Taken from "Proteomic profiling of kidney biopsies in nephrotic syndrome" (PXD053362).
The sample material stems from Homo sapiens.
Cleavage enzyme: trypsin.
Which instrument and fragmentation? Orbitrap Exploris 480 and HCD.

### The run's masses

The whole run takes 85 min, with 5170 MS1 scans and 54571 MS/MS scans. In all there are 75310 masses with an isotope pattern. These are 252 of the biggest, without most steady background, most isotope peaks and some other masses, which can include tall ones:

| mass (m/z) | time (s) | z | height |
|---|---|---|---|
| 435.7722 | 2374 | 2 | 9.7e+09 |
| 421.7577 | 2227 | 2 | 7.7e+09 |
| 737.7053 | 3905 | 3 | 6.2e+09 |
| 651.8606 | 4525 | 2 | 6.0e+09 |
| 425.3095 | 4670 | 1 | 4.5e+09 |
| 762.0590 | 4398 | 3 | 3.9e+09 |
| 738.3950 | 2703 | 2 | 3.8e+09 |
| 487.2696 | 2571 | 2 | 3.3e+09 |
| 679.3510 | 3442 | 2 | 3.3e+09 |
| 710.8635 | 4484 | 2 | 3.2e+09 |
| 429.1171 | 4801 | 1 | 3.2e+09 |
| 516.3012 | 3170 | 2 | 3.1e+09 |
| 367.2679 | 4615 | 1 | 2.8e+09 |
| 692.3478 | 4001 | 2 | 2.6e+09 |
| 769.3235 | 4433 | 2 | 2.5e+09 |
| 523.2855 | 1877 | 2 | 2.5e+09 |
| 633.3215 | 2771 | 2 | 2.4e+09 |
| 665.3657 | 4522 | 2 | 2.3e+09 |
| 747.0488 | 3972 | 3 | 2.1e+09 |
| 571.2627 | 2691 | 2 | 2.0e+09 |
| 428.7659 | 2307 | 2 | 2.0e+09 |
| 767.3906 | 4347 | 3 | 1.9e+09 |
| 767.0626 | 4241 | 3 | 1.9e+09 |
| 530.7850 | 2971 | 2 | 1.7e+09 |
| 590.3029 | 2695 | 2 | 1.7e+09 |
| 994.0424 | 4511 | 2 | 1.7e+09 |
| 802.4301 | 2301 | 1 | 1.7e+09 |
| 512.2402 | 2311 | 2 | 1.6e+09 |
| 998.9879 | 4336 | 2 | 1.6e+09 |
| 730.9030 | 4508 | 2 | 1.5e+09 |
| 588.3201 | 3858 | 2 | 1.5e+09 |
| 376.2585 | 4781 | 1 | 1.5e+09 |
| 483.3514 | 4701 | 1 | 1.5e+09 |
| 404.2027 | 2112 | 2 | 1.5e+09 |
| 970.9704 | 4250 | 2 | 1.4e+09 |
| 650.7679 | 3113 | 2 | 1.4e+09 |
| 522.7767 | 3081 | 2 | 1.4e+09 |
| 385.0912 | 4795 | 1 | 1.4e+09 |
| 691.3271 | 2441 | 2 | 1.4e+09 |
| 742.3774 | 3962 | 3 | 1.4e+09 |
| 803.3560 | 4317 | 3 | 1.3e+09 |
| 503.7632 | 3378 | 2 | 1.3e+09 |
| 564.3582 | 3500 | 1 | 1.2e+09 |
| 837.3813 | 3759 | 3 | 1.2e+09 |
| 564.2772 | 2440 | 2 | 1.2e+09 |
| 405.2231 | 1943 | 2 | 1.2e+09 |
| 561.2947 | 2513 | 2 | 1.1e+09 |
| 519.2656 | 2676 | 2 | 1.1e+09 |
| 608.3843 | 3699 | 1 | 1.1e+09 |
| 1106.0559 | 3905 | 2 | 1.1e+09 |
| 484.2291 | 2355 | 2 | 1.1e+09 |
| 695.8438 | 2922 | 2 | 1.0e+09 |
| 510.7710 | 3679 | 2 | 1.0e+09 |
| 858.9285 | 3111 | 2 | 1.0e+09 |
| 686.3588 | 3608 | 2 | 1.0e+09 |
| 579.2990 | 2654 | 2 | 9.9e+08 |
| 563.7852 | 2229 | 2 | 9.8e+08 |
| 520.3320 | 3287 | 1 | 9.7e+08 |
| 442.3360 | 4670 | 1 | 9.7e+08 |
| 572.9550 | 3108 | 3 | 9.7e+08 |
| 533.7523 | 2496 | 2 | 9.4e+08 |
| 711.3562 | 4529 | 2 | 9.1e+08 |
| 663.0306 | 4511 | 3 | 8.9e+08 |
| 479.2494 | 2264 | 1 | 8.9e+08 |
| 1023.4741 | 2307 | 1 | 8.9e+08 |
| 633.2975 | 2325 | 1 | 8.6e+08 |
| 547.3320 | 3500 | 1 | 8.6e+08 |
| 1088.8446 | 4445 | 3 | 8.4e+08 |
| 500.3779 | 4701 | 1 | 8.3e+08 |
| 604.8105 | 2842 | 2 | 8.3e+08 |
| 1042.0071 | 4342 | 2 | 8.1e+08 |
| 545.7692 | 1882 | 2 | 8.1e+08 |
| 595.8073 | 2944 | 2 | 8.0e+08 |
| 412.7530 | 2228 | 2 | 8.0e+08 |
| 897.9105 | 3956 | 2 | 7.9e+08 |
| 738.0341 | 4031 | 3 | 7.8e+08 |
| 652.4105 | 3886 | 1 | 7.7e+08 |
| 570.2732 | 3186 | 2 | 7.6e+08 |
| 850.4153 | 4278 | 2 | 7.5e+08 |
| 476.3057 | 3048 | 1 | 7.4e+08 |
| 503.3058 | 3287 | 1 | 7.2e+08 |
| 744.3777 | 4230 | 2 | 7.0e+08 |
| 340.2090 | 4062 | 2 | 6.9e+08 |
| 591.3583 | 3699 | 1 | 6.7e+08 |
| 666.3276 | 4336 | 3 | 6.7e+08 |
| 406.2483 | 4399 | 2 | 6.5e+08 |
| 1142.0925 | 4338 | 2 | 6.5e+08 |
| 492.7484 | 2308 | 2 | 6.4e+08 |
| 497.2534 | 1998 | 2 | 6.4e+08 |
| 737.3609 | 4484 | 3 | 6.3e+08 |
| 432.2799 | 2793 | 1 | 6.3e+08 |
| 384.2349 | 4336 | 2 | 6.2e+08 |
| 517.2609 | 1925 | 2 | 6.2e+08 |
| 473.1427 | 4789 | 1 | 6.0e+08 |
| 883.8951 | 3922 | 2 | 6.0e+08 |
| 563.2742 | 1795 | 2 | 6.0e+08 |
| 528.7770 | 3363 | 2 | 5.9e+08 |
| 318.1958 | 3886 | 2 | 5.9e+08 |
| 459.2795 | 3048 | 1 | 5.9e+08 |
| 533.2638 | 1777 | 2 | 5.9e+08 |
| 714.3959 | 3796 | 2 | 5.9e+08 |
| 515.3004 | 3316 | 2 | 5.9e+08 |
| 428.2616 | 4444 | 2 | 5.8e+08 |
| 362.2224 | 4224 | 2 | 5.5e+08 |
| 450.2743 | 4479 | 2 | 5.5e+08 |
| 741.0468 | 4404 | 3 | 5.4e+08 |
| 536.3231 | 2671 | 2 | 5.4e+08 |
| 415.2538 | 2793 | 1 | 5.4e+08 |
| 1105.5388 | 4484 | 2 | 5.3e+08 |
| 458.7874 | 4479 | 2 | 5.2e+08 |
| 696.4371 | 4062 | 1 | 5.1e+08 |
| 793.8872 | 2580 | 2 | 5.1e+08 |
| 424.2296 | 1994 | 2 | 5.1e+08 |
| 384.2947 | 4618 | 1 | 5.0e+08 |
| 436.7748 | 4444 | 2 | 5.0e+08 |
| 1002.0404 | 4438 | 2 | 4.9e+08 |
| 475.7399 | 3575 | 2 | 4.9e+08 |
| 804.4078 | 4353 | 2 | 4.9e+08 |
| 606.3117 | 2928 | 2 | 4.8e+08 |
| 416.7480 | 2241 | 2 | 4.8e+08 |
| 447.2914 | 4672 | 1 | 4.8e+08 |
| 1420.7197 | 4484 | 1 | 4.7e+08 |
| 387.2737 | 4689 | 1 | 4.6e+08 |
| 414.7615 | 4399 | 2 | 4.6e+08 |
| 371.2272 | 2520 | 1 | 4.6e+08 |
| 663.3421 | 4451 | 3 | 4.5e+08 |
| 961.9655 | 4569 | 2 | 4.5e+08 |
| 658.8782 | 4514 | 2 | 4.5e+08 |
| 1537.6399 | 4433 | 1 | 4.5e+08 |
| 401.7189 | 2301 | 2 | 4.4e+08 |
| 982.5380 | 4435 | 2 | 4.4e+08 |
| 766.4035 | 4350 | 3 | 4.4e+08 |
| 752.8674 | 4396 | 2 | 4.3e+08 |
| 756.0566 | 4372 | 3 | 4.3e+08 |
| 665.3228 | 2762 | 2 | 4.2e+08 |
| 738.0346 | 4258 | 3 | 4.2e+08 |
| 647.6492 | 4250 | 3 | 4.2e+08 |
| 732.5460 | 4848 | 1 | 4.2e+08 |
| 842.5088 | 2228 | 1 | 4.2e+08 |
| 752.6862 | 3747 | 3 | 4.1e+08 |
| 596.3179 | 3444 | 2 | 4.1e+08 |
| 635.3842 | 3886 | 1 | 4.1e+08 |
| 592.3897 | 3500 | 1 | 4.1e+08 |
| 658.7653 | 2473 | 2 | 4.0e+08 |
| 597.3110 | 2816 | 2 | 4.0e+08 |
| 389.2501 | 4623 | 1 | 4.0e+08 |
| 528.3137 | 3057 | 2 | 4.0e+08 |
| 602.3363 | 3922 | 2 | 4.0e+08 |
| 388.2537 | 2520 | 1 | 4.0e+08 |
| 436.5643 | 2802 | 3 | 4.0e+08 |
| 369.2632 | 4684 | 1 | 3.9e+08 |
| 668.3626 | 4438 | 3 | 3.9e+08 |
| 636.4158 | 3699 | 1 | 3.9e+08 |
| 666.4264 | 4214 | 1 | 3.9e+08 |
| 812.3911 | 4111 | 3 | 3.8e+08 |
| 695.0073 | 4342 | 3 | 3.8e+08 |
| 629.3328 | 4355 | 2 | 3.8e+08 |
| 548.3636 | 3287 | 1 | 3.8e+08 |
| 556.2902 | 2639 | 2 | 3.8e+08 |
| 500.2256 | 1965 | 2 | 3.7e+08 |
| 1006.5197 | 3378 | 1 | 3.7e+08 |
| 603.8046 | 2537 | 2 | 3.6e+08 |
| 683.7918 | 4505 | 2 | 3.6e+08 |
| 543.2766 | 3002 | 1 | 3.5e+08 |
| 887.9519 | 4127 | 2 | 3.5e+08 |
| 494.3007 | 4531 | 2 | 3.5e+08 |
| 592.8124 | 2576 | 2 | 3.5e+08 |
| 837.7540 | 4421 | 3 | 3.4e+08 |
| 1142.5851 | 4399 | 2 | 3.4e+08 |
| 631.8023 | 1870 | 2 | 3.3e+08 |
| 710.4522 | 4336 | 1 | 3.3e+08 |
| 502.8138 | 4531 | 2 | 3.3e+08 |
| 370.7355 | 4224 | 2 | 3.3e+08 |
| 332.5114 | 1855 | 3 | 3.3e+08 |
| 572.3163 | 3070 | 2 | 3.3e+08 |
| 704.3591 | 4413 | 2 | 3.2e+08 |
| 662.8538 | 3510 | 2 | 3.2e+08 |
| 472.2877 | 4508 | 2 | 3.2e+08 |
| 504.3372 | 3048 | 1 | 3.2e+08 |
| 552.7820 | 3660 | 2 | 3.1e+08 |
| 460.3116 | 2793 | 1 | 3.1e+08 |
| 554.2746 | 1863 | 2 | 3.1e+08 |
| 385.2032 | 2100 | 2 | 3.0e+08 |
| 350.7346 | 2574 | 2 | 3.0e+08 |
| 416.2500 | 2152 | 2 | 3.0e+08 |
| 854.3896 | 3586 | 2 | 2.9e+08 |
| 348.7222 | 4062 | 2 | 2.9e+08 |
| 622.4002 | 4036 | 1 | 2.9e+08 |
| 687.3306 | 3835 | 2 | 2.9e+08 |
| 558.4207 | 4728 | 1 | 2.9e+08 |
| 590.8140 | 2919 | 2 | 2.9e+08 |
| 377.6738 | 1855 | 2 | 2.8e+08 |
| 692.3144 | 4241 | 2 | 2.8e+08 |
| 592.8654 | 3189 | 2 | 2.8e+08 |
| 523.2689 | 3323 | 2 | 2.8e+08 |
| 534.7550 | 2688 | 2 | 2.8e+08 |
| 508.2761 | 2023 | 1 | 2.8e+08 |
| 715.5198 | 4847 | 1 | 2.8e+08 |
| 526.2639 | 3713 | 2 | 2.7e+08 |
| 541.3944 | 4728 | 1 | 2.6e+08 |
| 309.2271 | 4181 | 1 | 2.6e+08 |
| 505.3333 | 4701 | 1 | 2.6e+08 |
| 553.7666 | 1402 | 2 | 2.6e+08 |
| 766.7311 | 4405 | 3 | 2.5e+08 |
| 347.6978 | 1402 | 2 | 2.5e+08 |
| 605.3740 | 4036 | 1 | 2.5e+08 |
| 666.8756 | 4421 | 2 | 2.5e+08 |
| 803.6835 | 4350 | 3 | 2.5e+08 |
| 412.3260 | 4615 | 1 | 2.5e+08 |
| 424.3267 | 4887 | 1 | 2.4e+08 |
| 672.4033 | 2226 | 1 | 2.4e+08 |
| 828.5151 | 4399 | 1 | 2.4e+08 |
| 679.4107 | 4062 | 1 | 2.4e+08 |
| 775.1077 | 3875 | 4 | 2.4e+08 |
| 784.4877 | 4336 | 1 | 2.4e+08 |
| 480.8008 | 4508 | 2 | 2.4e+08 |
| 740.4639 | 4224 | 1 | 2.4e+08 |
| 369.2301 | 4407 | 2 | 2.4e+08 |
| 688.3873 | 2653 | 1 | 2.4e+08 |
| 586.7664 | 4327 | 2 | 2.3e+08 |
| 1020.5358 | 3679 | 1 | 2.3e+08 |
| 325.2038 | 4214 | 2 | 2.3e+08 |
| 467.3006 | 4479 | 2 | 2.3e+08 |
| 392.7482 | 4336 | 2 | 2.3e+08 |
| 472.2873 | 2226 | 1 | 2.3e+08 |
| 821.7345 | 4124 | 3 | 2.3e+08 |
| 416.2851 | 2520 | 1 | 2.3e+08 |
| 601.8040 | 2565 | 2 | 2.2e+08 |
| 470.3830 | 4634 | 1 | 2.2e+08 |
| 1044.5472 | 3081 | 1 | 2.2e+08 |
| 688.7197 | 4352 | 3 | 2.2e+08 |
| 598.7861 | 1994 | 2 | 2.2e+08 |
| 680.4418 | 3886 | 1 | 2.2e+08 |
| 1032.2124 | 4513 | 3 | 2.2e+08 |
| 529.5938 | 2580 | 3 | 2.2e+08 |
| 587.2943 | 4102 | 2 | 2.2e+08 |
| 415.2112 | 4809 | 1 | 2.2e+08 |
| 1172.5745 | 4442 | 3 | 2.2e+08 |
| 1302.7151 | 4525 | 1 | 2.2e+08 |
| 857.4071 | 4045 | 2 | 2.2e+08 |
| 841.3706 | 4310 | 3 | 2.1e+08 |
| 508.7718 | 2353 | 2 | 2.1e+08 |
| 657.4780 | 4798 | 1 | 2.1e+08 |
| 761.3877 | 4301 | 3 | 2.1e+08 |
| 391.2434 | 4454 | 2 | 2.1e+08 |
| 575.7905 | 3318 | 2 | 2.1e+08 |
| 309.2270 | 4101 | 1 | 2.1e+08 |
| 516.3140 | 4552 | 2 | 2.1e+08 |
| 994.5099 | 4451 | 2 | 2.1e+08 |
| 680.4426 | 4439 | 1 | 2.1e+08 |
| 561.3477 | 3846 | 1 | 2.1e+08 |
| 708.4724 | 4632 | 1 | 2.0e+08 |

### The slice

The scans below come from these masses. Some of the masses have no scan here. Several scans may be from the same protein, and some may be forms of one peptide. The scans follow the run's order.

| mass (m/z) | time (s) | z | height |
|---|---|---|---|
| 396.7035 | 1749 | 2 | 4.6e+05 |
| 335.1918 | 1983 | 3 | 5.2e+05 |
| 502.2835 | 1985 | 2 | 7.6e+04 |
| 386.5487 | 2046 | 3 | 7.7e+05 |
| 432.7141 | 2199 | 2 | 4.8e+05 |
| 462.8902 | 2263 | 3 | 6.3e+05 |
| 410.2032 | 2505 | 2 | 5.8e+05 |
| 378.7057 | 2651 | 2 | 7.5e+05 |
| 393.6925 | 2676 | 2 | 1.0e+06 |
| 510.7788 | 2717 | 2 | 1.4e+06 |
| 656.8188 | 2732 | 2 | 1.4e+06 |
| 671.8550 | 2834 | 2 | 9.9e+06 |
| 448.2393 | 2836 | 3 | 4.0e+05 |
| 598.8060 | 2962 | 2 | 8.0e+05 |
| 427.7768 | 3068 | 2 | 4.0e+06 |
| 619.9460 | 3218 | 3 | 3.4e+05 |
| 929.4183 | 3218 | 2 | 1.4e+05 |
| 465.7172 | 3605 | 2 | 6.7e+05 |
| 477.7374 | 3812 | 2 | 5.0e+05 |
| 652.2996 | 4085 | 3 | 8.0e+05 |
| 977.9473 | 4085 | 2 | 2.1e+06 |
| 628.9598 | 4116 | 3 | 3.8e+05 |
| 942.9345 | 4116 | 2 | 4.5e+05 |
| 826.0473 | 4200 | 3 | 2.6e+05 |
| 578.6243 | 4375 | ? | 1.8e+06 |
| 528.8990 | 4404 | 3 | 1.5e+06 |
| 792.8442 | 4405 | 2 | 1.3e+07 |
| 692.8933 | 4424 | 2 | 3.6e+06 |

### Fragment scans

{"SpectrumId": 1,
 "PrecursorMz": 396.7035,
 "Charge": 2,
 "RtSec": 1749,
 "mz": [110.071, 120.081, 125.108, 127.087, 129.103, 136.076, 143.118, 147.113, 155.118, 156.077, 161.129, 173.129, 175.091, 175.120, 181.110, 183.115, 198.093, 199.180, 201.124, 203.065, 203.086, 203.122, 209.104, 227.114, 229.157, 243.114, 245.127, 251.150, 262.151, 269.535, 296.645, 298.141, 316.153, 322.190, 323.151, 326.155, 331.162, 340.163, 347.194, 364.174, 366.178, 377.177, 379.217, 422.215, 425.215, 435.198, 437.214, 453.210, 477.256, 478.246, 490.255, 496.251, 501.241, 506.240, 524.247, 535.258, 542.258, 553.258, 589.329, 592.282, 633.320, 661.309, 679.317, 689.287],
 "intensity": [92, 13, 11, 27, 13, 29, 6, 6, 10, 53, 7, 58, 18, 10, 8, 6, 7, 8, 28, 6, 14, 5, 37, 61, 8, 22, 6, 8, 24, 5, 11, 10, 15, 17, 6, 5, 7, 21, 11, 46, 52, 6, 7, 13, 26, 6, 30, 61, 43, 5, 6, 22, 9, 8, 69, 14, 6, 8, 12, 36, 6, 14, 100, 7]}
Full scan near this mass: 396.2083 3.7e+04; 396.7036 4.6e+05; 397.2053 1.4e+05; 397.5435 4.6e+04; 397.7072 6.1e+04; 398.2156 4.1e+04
Annotation:
* 110.07 = Imm-H
* 251.15 = b2
* 298.14 = int(IDS-H2O)
* 316.15 = int(IDS)
* 322.19 = y3-H2O
* 366.18 = b3
* 425.22 = a4
* 435.20 = b4-H2O
* 453.21 = b4
* 496.25 = a5
* 506.24 = b5-H2O
* 524.25 = b5
* 542.26 = y5
* 661.31 = b6
Candidates:
1) HIDSAHL (confidence 70%)

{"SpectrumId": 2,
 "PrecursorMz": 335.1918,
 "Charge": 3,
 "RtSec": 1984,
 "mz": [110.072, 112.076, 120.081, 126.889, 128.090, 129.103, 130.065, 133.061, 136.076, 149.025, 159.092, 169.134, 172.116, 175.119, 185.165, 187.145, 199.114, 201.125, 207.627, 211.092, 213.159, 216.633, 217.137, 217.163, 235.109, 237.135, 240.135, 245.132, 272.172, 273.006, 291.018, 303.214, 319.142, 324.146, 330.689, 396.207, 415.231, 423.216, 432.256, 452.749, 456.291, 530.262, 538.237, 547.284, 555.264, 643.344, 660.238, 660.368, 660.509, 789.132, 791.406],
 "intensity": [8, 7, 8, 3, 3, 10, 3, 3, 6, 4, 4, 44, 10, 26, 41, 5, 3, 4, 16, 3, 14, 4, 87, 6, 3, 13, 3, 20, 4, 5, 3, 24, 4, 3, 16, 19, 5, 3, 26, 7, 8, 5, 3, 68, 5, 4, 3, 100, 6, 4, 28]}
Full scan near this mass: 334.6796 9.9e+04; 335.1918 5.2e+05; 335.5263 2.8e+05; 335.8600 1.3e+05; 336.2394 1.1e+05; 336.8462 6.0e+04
Annotation:
* 175.12 = y1
* 185.17 = a2
* 207.63 = y3-H2O(2+)
* 213.16 = b2
* 216.63 = y3(2+)
* 217.14 = int(LM-CO)
* 245.13 = int(LM)
* 303.21 = y2
* 330.69 = y5(2+)
* 396.21 = y6(2+)
* 415.23 = b7(2+)
* 432.26 = y3
* 452.75 = y7(2+)
* 530.26 = y4-NH3
* 547.28 = y4
* 643.34 = y5-NH3
* 660.37 = y5
* 791.41 = y6
Candidates:
1) VLMLDEKR (confidence 99%)

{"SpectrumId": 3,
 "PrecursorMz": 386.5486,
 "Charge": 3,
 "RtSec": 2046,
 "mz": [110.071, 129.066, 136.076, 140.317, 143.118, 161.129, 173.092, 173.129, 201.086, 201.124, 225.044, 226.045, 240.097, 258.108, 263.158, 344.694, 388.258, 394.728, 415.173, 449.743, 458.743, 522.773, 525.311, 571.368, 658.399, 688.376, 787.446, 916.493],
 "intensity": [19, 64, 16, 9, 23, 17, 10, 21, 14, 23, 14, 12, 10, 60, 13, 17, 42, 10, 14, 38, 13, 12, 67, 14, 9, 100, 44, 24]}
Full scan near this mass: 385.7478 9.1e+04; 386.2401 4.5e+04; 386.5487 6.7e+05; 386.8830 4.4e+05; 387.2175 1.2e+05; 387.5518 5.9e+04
Annotation: none made
Candidates: no reliable match

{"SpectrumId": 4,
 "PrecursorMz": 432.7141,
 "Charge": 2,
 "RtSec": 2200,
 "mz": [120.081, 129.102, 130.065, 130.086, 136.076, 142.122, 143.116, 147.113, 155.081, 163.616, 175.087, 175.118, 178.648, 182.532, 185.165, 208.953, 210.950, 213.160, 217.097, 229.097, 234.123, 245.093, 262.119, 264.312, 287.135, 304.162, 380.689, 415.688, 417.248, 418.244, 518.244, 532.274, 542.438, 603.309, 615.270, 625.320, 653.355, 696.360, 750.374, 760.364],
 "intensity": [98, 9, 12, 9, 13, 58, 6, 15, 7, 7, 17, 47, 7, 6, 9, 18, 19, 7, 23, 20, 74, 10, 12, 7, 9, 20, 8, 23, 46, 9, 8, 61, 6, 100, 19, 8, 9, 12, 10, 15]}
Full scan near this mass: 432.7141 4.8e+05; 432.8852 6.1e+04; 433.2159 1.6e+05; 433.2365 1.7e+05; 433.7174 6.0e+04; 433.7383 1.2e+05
Annotation:
* 120.08 = Imm-F
* 175.12 = y1
* 234.12 = a2
* 245.09 = b2-NH3
* 262.12 = b2
* 287.14 = y2-NH3
* 304.16 = y2
* 417.25 = y3
* 532.27 = y4
* 603.31 = y5
* 750.37 = y6
Candidates:
1) NFADIER (confidence 99%)

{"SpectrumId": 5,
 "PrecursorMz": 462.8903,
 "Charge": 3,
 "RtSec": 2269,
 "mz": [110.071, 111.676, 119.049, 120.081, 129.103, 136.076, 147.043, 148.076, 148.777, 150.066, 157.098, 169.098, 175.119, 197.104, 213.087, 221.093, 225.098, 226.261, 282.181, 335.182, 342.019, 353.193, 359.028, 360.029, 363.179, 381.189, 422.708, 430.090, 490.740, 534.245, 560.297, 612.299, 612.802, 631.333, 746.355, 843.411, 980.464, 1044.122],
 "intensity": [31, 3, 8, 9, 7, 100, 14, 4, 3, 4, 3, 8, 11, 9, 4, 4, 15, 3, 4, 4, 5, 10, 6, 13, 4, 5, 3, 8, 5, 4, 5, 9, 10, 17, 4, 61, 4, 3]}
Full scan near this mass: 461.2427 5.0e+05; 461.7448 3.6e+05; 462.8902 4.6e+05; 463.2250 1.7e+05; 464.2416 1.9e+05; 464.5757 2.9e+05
Annotation:
* 110.07 = Imm-H
* 129.10 = int(GV-CO)
* 136.08 = Imm-Y
* 157.10 = int(GV)
* 175.12 = y1
* 197.10 = int(SH-CO)
* 213.09 = int(PD)
* 221.09 = b2
* 225.10 = int(SH)
* 381.19 = int(GVSH)
* 490.74 = y9(2+)
* 560.30 = y5
* 612.30 = y12(2+)
* 612.80 = y12(2+) iso1
* 631.33 = y6
* 746.36 = y7
* 843.41 = y8
* 980.46 = y9
Candidates:
1) YGVSHPDAGAAWR (confidence 99%)

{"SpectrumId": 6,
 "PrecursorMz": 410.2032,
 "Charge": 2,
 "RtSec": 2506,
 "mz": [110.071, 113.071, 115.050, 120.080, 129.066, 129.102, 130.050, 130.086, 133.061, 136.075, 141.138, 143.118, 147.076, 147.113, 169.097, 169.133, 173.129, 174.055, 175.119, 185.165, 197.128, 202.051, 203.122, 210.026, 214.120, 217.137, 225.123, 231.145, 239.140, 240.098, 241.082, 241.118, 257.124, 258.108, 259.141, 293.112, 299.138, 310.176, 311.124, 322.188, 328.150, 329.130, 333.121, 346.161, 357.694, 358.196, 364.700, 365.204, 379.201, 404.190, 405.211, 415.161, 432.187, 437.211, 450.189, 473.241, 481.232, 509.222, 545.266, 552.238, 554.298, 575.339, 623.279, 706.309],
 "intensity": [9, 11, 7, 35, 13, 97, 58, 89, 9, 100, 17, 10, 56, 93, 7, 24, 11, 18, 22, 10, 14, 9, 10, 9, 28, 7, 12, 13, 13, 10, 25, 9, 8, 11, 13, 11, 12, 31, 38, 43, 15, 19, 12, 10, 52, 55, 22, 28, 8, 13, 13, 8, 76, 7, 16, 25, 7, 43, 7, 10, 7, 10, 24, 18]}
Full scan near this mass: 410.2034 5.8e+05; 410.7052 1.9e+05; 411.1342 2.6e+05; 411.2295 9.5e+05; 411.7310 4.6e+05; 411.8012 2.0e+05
Annotation:
* 120.08 = Imm-F
* 169.13 = a2
* 175.12 = y1
* 197.13 = b2
* 322.19 = y2
* 437.21 = y3
* 552.24 = y4
* 623.28 = y5
* 706.31 = y6
Candidates:
1) LT(-18.01)ADDFR (confidence 40%)

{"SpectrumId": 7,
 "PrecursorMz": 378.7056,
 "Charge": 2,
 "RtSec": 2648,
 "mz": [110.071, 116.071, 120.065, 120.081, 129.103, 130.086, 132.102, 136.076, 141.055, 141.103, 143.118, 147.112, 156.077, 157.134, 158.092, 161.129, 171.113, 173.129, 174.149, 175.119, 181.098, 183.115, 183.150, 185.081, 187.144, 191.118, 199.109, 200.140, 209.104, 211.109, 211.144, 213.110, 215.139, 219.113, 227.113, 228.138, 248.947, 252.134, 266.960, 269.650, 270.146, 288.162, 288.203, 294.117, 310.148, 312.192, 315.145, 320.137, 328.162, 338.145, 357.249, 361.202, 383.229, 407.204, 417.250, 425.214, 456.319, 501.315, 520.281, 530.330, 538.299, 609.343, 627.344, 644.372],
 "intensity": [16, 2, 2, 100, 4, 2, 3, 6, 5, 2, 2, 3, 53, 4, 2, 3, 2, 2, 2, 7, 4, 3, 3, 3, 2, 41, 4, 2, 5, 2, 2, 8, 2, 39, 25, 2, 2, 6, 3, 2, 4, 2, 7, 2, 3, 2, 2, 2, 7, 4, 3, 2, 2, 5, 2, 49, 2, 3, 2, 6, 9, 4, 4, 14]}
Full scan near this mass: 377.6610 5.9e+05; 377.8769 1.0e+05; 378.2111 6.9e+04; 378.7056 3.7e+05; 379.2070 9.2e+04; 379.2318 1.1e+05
Annotation:
* 110.07 = Imm-H
* 120.08 = Imm-F
* 156.08 = y1
* 171.11 = int(PT-CO)
* 181.10 = int(PT-H2O)
* 183.15 = int(LP-CO)
* 191.12 = a2
* 199.11 = int(PT)
* 209.10 = y2-H2O
* 211.14 = int(LP)
* 213.11 = y4(2+)
* 219.11 = b2
* 227.11 = y2
* 252.13 = int(PTA-H2O)
* 269.65 = y5(2+)
* 270.15 = int(PTA)
* 310.15 = y3-H2O
* 312.19 = int(LPT)
* 328.16 = y3
* 383.23 = int(ALPT)
* 407.20 = y4-H2O
* 425.21 = y4
* 538.30 = y5
Candidates:
1) FALPTAH (confidence 99%)

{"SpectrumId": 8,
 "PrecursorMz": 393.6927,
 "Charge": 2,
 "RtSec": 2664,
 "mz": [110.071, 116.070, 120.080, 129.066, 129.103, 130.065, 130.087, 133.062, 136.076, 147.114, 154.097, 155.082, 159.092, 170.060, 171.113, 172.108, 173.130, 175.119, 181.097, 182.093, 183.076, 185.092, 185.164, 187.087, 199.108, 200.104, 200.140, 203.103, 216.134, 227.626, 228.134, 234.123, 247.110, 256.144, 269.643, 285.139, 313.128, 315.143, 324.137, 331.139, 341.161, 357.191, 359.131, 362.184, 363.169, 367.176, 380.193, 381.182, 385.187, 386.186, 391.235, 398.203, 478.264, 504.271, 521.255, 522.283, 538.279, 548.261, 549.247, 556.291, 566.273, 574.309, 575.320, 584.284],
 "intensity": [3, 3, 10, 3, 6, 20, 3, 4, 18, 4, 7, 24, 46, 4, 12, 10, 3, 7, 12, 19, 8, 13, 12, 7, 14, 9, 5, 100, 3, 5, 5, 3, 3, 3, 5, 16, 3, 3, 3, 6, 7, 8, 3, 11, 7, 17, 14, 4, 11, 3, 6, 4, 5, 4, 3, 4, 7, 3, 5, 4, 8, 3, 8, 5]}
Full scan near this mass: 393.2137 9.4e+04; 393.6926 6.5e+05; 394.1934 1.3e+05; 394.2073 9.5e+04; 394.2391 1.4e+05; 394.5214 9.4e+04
Annotation:
* 159.09 = Imm-W
* 171.11 = int(PT-CO)
* 172.11 = a2
* 181.10 = int(PT-H2O)
* 182.09 = b2-H2O
* 183.08 = b2-NH3
* 185.09 = y2-H2O
* 199.11 = int(PT)
* 200.10 = b2
* 203.10 = y2
* 367.18 = int(PTW-H2O)
* 380.19 = b4-H2O
* 381.18 = b4-NH3
* 385.19 = int(PTW)
* 398.20 = b4
* 556.29 = a5
* 566.27 = b5-H2O
* 584.28 = b5
Candidates:
1) QAPTWPS (confidence 75%)

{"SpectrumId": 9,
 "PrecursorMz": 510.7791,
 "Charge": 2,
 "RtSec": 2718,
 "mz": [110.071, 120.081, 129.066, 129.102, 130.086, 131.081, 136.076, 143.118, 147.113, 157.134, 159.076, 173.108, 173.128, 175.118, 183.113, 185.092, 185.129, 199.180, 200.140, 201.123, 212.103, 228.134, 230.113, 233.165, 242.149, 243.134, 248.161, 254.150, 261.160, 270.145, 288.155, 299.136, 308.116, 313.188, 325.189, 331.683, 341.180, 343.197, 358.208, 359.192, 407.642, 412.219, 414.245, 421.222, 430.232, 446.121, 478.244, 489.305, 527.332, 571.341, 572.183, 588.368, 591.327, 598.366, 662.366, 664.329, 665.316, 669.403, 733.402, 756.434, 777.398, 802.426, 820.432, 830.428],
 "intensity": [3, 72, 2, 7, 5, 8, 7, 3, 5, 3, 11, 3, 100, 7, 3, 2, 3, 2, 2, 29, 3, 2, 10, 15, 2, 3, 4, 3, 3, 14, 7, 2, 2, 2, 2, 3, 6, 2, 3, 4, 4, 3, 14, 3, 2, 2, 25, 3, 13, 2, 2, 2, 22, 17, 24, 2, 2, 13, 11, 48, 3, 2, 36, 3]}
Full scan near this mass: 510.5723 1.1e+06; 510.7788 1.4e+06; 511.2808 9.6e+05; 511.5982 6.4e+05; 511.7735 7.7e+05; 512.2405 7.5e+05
Annotation:
* 131.08 = int(SA-CO)
* 157.13 = int(AL-CO)
* 159.08 = int(SA)
* 173.13 = a2
* 175.12 = y1
* 183.11 = b2-H2O
* 185.13 = int(AL)
* 201.12 = b2
* 212.10 = int(SAA-H2O)
* 230.11 = int(SAA)
* 242.15 = int(ALG)
* 270.15 = b3-H2O
* 288.16 = b3
* 313.19 = int(AALG)
* 331.68 = y6(2+)
* 341.18 = b4-H2O
* 343.20 = int(LSAA)
* 359.19 = b4
* 412.22 = b5-H2O
* 414.25 = y4-CH4SO
* 421.22 = y3
* 430.23 = b5
* 478.24 = y4
* 527.33 = y5-CH4SO
* 591.33 = y5
* 598.37 = y6-CH4SO
* 662.37 = y6
* 669.40 = y7-CH4SO
* 733.40 = y7
* 756.43 = y8-CH4SO
* 802.43 = y8-H2O
* 820.43 = y8
Candidates:
1) SLSAALGM(+15.99)VR (confidence 99%)

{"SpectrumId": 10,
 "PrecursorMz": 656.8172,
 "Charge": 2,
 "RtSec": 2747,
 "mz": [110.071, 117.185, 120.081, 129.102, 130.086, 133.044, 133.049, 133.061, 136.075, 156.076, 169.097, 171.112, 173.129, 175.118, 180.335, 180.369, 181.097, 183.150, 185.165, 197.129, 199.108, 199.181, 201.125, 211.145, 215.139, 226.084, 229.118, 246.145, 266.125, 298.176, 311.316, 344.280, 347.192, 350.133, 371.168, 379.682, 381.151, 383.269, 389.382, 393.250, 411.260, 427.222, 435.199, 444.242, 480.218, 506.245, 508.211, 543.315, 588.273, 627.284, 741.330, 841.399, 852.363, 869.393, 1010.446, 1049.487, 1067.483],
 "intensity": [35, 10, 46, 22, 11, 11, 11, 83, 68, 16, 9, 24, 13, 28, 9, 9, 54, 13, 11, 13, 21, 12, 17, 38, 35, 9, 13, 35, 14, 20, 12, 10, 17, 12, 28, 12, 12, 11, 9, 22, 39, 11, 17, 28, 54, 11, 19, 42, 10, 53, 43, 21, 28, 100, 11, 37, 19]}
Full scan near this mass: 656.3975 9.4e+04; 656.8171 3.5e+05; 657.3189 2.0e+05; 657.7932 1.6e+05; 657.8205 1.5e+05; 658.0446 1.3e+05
Annotation:
* 110.07 = Imm-H
* 120.08 = Imm-F
* 133.06 = y1
* 171.11 = int(PT-CO)
* 181.10 = int(PT-H2O)
* 197.13 = int(TL-H2O)
* 199.11 = int(PT)
* 215.14 = int(TL)
* 229.12 = y2-NH3
* 246.15 = y2
* 266.13 = b2
* 347.19 = y3
* 371.17 = b6(2+)
* 381.15 = b3
* 427.22 = y4-NH3
* 435.20 = b7(2+)
* 444.24 = y4
* 480.22 = b4
* 627.28 = b5
* 741.33 = b6
* 841.40 = a7
* 852.36 = b7-NH3
* 869.39 = b7
* 1049.49 = b9-H2O
* 1067.48 = b9
Candidates:
1) HQDVFNQPTLN (confidence 99%)

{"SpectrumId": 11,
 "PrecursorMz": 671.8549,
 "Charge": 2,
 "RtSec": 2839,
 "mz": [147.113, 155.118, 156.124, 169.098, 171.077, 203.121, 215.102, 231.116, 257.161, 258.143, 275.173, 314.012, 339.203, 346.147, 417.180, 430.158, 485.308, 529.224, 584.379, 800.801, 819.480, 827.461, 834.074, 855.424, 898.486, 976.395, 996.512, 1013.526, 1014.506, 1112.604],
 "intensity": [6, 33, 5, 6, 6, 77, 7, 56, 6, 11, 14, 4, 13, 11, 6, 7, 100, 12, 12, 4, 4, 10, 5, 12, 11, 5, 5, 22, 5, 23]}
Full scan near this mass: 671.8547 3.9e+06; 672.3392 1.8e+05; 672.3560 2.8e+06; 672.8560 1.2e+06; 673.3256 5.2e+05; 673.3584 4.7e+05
Annotation:
* 147.11 = y1
* 203.12 = a2
* 215.10 = int(VD)
* 231.12 = b2
* 257.16 = y2-H2O
* 258.14 = y2-NH3
* 275.17 = y2
* 339.20 = int(PIQ)
* 417.18 = int(MVDA)
* 430.16 = int(DANE)
* 485.31 = y4
* 584.38 = y5
* 827.46 = y7
* 898.49 = y8
* 996.51 = y9-NH3
* 1013.53 = y9
* 1112.60 = y10
Candidates:
1) VMVDANEVPIQK (confidence 99%)

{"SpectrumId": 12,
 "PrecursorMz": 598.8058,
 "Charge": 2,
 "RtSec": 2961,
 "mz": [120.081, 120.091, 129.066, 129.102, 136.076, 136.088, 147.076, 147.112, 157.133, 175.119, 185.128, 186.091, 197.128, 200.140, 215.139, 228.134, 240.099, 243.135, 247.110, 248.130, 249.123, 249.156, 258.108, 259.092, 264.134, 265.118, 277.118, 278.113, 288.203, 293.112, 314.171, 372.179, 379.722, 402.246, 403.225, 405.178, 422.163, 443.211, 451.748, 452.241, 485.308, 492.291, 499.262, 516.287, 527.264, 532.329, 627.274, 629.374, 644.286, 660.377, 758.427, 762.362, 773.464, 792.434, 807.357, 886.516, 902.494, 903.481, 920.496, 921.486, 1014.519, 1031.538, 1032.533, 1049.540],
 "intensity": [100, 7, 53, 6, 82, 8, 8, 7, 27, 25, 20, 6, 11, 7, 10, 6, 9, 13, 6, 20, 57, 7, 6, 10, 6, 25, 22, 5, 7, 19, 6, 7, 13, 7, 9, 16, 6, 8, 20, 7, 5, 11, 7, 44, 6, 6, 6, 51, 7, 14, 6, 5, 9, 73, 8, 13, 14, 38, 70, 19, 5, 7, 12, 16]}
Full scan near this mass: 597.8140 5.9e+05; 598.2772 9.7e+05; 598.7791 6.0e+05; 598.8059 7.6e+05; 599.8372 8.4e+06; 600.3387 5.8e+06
Annotation:
* 120.08 = Imm-F
* 136.08 = Imm-Y
* 175.12 = y1
* 200.14 = int(IN-CO)
* 228.13 = int(IN)
* 240.10 = int(EQ-H2O)
* 249.12 = a2
* 258.11 = int(EQ)
* 277.12 = b2
* 288.20 = y2
* 402.25 = y3
* 405.18 = b3
* 452.24 = y7-NH3(2+)
* 499.26 = y4-NH3
* 516.29 = y4
* 629.37 = y5
* 792.43 = y6
* 903.48 = y7-NH3
* 920.50 = y7
* 1031.54 = y8-H2O
* 1049.54 = y8
Candidates:
1) FEQYINNLR (confidence 99%)

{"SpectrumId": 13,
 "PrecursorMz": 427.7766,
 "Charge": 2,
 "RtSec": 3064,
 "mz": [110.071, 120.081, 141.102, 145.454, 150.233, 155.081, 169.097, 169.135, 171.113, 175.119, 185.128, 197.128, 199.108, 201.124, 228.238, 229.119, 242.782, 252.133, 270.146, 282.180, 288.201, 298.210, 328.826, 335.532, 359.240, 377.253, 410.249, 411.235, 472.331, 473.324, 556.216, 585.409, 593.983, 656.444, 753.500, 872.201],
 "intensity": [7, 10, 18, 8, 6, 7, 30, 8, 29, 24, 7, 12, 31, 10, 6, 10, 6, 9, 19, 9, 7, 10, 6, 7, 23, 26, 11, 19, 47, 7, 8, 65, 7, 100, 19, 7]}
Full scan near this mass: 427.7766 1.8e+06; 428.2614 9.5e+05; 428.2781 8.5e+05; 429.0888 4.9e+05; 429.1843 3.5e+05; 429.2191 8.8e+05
Annotation:
* 141.10 = int(PA-CO)
* 169.10 = int(PA)
* 171.11 = a2
* 175.12 = y1
* 185.13 = int(AL)
* 199.11 = b2
* 252.13 = b3-H2O
* 270.15 = b3
* 282.18 = int(PAL)
* 288.20 = y2
* 298.21 = int(ALI)
* 359.24 = y3
* 377.25 = y7(2+)
* 585.41 = y5
* 656.44 = y6
* 753.50 = y7
Candidates:
1) TPALIALR (confidence 99%)

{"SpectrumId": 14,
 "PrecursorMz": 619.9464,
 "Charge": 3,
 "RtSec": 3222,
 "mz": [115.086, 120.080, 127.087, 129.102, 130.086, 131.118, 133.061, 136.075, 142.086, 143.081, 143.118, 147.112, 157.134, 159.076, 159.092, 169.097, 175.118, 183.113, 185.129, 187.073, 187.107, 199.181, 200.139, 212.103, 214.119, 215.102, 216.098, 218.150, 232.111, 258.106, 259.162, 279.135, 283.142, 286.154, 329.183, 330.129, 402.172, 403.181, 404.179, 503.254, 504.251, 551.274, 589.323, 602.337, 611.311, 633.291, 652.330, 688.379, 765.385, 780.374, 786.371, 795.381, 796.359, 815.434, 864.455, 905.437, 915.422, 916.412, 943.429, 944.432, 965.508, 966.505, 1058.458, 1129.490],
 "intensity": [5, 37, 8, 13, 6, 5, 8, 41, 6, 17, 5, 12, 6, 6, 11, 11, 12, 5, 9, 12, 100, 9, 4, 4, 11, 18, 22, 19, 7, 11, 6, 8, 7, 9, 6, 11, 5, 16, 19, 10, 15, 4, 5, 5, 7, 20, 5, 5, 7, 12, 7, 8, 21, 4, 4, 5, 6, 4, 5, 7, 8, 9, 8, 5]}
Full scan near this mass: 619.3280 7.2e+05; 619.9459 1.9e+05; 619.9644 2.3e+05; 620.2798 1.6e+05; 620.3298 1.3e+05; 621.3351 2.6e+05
Annotation:
* 115.09 = a2
* 120.08 = Imm-F
* 136.08 = Imm-Y
* 143.08 = b2
* 175.12 = y1
* 214.12 = b3
* 329.18 = int(AAVS)
* 330.13 = int(EAE)
* 504.25 = y4
* 633.29 = y5
* 796.36 = y6
* 943.43 = y7
* 1058.46 = y8
* 1129.49 = y9
Candidates:
1) AAAVSEAEADFYEQNSR (confidence 99%)

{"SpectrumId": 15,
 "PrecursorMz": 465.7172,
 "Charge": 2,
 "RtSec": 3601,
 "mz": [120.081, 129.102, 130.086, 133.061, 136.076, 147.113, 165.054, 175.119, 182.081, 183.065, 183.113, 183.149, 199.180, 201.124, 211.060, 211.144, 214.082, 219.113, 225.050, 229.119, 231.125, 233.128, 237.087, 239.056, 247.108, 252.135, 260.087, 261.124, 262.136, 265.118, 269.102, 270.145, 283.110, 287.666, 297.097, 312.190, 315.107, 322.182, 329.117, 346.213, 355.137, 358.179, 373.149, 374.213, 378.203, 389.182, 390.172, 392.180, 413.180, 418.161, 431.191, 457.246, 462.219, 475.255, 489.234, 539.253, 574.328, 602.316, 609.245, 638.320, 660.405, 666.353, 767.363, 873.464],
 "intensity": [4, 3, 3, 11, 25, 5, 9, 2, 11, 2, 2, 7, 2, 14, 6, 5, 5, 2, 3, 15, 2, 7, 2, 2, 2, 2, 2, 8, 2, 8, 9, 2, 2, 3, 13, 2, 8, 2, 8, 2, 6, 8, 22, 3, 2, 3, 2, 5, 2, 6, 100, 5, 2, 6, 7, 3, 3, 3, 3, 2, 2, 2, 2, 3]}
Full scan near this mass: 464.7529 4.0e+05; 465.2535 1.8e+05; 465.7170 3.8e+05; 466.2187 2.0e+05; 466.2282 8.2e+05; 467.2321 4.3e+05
Annotation:
* 136.08 = Imm-Y
* 182.08 = y1
* 201.12 = a2
* 229.12 = b2
* 265.12 = y2-CH4SO
* 329.12 = y2
* 358.18 = int(PIM(+15.99))
* 378.20 = y3-CH4SO
* 392.18 = b3
* 475.26 = y4-CH4SO
* 489.23 = b4
* 539.25 = y4
* 602.32 = b5
* 638.32 = y5-CH4SO
* 767.36 = y6-CH4SO
Candidates:
1) VEYPIM(+15.99)Y (confidence 98%)

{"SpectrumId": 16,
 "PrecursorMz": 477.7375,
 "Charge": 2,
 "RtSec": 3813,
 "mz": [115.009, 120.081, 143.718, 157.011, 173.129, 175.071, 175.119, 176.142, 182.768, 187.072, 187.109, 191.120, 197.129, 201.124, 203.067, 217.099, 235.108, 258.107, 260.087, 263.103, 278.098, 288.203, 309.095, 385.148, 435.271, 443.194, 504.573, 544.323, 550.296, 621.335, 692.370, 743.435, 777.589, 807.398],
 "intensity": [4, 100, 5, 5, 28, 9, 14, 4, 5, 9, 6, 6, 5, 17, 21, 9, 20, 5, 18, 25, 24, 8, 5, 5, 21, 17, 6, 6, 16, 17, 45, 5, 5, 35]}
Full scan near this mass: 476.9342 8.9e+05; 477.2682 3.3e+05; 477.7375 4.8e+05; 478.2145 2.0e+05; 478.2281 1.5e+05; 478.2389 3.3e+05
Annotation:
* 120.08 = Imm-F
* 175.12 = y1
* 187.07 = int(DA)
* 235.11 = a2
* 258.11 = int(DAA)
* 263.10 = b2
* 288.20 = y2
* 435.27 = y3
* 550.30 = y4
* 621.34 = y5
* 692.37 = y6
* 807.40 = y7
Candidates:
1) FDAADFIR (confidence 99%)

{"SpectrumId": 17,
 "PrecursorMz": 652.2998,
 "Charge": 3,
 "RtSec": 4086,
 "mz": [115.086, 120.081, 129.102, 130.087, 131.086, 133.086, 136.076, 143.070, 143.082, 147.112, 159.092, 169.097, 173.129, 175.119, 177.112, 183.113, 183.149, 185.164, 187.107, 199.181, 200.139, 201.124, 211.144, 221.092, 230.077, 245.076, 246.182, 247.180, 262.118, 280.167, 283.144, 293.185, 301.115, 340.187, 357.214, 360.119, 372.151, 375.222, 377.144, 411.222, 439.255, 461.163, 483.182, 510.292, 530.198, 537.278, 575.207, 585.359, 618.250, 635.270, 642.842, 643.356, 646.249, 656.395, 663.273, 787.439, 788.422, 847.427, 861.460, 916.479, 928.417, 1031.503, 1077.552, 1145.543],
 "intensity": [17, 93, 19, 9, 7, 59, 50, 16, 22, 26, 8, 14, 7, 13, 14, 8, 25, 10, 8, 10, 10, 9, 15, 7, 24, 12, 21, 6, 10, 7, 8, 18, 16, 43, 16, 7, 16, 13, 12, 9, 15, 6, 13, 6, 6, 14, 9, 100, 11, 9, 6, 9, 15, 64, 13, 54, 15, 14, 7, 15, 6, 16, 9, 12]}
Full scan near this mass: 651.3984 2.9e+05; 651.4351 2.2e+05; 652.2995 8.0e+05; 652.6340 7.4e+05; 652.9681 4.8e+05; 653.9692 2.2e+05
Annotation:
* 115.09 = a2
* 120.08 = Imm-F
* 129.10 = y1-H2O
* 130.09 = y1-NH3
* 136.08 = Imm-Y
* 143.08 = b2
* 147.11 = y1
* 169.10 = int(AP)
* 183.15 = int(PI-CO)
* 211.14 = int(PI)
* 221.09 = int(GY)
* 230.08 = int(ND)
* 245.08 = int(DE)
* 246.18 = y2
* 262.12 = int(FN)
* 293.19 = y5(2+)
* 301.12 = int(AND)
* 340.19 = int(PIE)
* 357.21 = y3-H2O
* 372.15 = b4
* 375.22 = y3
* 377.14 = int(FND)
* 411.22 = int(APIE)
* 439.26 = int(PIEV)
* 483.18 = b6-NH3
* 585.36 = y5
* 646.25 = b7-NH3
* 656.40 = y6
* 663.27 = b7
* 787.44 = y7
* 916.48 = y8
* 1031.50 = y9
* 1145.54 = y10
Candidates:
1) AANDAGYFNDEMAPIEVK (confidence 99%)

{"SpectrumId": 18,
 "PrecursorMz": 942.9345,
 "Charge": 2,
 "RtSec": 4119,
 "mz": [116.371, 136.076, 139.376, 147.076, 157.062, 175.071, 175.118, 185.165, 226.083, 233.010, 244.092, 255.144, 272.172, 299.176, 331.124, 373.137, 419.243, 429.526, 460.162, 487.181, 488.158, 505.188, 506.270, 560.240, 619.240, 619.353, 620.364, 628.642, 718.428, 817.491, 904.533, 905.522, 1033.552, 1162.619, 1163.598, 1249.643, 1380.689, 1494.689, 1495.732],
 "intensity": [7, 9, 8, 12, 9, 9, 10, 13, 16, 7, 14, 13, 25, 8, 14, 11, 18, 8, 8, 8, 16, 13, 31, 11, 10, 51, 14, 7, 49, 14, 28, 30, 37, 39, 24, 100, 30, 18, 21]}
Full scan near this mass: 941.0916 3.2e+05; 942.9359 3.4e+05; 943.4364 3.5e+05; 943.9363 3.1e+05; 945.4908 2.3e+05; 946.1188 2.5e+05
Annotation:
* 147.08 = a2
* 157.06 = b2-H2O
* 175.07 = b2
* 175.12 = y1
* 244.09 = b3-H2O
* 255.14 = y2-NH3
* 272.17 = y2
* 331.12 = int(SEN)
* 373.14 = b4-H2O
* 419.24 = y3
* 487.18 = b5-H2O
* 488.16 = b5-NH3
* 505.19 = b5
* 506.27 = y4
* 619.35 = y5
* 718.43 = y6
* 817.49 = y7
* 904.53 = y8
* 1033.55 = y9
* 1162.62 = y10
* 1249.64 = y11
* 1380.69 = y12
Candidates:
1) SSSENMSEESVVLSFPR (confidence 99%)

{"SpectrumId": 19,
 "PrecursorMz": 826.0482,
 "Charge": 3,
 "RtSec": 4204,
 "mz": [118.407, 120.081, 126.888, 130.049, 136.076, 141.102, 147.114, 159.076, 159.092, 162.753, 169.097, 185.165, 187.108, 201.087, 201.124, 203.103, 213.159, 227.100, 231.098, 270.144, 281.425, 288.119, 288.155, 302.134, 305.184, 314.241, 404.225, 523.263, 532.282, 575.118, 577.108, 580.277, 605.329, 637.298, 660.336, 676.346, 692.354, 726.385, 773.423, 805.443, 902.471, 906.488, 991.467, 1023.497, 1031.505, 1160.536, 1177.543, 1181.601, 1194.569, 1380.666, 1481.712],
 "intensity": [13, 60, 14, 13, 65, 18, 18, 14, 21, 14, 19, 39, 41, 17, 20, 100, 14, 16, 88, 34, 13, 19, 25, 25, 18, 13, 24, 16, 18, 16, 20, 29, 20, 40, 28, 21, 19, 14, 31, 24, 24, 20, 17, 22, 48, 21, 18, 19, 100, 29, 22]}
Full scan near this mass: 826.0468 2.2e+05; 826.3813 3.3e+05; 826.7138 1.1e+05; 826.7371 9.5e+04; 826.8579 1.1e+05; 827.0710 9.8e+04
Annotation:
* 136.08 = Imm-Y
* 159.09 = Imm-W
* 201.09 = int(EA)
* 203.10 = a2
* 231.10 = b2
* 270.14 = int(TK(+58.01)-H2O)
* 288.12 = int(AES)
* 288.16 = int(TK(+58.01))
* 302.13 = b3
* 404.23 = y4
* 532.28 = y5
* 660.34 = y6
* 773.42 = y7
* 902.47 = y8
* 1023.50 = y16(2+)
* 1031.51 = y9
* 1177.54 = y10-NH3
* 1194.57 = y10
* 1380.67 = y11
* 1481.71 = y12
Candidates:
1) TEAESWYQTK(+58.01)YEELQQTAGR (confidence 75%)

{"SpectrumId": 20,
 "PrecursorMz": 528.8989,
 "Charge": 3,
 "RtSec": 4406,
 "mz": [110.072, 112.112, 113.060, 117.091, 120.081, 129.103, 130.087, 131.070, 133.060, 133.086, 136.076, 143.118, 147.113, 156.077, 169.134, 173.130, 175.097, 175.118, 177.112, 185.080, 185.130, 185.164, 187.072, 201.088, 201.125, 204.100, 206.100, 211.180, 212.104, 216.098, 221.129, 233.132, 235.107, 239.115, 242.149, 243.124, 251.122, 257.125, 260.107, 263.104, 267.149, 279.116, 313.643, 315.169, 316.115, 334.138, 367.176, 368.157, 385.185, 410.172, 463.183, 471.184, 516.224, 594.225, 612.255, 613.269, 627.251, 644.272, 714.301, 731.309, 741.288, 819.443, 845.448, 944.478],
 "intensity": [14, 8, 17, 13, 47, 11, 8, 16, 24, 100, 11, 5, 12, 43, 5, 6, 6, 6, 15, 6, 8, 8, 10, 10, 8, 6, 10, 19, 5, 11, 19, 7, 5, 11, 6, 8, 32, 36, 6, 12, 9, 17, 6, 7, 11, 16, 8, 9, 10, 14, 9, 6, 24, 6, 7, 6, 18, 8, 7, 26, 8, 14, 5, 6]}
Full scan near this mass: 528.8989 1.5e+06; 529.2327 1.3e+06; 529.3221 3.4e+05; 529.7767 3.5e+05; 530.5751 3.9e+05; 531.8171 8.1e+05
Annotation:
* 110.07 = Imm-H
* 120.08 = Imm-F
* 156.08 = y1
* 239.12 = y2-H2O
* 251.12 = a2
* 257.13 = y2
* 279.12 = b2
* 313.64 = y5-H2O(2+)
* 316.12 = int(DAE)
* 334.14 = int(FDA)
* 367.18 = y3-H2O
* 368.16 = y3-NH3
* 385.19 = y3
* 410.17 = int(FFD)
* 463.18 = int(FDAE)
* 516.22 = y4
* 612.26 = b5
* 627.25 = y5-NH3
* 644.27 = y5
* 714.30 = y6-NH3
* 731.31 = y6
* 741.29 = b6
Candidates:
1) MFFDAELSQMQTH (confidence 99%)

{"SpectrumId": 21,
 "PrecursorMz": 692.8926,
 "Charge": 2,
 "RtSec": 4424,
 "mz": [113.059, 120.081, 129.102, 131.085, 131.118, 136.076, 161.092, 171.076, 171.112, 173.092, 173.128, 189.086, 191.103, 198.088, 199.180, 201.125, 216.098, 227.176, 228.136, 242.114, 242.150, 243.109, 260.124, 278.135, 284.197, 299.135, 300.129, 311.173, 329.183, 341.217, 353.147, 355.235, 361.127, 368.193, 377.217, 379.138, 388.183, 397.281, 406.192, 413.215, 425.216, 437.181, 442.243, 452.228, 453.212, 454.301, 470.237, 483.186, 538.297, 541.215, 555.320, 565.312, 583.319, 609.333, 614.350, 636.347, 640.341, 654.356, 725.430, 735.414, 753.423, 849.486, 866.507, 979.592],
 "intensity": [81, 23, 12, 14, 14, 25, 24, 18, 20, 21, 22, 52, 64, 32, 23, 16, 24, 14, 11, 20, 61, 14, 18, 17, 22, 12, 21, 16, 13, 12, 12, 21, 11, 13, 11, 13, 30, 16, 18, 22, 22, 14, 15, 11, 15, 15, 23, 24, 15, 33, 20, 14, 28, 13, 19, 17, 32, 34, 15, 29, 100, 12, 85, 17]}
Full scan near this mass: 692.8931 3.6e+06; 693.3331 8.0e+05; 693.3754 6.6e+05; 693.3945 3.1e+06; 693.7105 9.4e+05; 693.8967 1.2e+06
Annotation:
* 161.09 = int(ST-CO)
* 171.08 = int(ST-H2O)
* 171.11 = b2
* 173.09 = y2-H2O
* 189.09 = int(ST)
* 191.10 = y2
* 198.09 = int(QS-H2O)
* 199.18 = int(II-CO)
* 216.10 = int(QS)
* 227.18 = int(II)
* 228.14 = b3
* 242.15 = int(IQ)
* 243.11 = int(GGQ)
* 260.12 = y3-H2O
* 278.14 = y3
* 284.20 = int(IAV)
* 300.13 = int(GGGQ)
* 311.17 = int(IQS-H2O)
* 329.18 = int(IQS)
* 341.22 = int(GIAV)
* 355.24 = int(IIQ)
* 388.18 = y4-H2O
* 397.28 = int(IAVI)
* 406.19 = y4
* 413.22 = b5
* 442.24 = a6
* 452.23 = b6-H2O
* 453.21 = b6-NH3
* 454.30 = int(VIIQ)
* 470.24 = b6
* 555.32 = a7
* 565.31 = b7-H2O
* 583.32 = b7
* 614.35 = y6-H2O
* 636.35 = b8-H2O
* 654.36 = b8
* 725.43 = a9
* 735.41 = b9-H2O
* 753.42 = b9
* 849.49 = b10-NH3
* 866.51 = b10
* 979.59 = b11
Candidates:
1) IGGGQGIAVIIQSTA (confidence 99%)

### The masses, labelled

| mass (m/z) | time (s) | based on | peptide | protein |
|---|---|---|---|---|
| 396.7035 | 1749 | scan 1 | HIDSAHL (uncertain) | AKR1C3 (or a close relative), if the peptide is right |
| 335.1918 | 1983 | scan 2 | VLMLDEKR | GATM |
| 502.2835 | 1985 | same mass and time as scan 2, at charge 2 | VLMLDEKR | GATM |
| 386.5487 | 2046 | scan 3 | not assigned | - |
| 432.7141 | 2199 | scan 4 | NFADIER | DLST |
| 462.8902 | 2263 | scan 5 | YGVSHPDAGAAWR | NAGLU |
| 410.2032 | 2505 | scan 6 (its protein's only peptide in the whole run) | LT(-18.01)ADDFR (only a guess) | KRT27 (or a close relative), a contaminant, if the peptide is right (rests on one peptide) |
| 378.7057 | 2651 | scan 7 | FALPTAH | CYB5R1 |
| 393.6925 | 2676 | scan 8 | QAPTWPS (uncertain) | LORICRIN, if the peptide is right |
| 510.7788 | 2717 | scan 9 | SLSAALGM(+15.99)VR | SERPINB12 |
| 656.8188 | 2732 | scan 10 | HQDVFNQPTLN | FAH |
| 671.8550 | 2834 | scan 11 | VMVDANEVPIQK | GATM |
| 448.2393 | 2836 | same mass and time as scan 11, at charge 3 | VMVDANEVPIQK | GATM |
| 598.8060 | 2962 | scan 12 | FEQYINNLR | KRT6A (or a close relative), a contaminant |
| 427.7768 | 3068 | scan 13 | TPALIALR | AKR1C3 (or a close relative) |
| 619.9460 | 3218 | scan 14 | AAAVSEAEADFYEQNSR | NAGLU |
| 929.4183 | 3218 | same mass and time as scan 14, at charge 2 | AAAVSEAEADFYEQNSR | NAGLU |
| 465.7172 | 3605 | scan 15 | VEYPIM(+15.99)Y | MGST3 |
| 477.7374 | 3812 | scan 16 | FDAADFIR | GATM |
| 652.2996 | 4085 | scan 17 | AANDAGYFNDEMAPIEVK | ACAA2 |
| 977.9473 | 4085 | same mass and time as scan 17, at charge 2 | AANDAGYFNDEMAPIEVK | ACAA2 |
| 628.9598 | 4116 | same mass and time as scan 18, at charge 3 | SSSENMSEESVVLSFPR | SERPINB12 |
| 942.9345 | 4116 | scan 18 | SSSENMSEESVVLSFPR | SERPINB12 |
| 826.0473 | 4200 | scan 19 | TEAESWYQTK(+58.01)YEELQQTAGR (uncertain) | KRT5 (or a close relative), a contaminant, if the peptide is right |
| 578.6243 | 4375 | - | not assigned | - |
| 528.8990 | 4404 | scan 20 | MFFDAELSQMQTH | KRT5 (or a close relative), a contaminant |
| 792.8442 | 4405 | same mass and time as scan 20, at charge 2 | MFFDAELSQMQTH | KRT5 (or a close relative), a contaminant |
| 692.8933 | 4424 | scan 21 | IGGGQGIAVIIQSTA | ACAA2 |

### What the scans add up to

- Scans 2, 11 and 16: 3 peptides of Glycine amidinotransferase, mitochondrial (GATM, P50440). These scans cover residues 253-260 and 362-381 of its 423 residues.
- Scans 5 and 14: 2 peptides of Alpha-N-acetylglucosaminidase (NAGLU, P54802). These scans cover residues 483-495 and 627-643 of its 743 residues.
- Scans 9 and 18: 2 peptides of Serpin B12 (SERPINB12, Q96P63). These scans cover residues 34-43 and 285-301 of its 405 residues.
- Scans 17 and 21: 2 peptides of 3-ketoacyl-CoA thiolase, mitochondrial (ACAA2, P42765). These scans cover residues 192-209 and 383-397 of its 397 residues.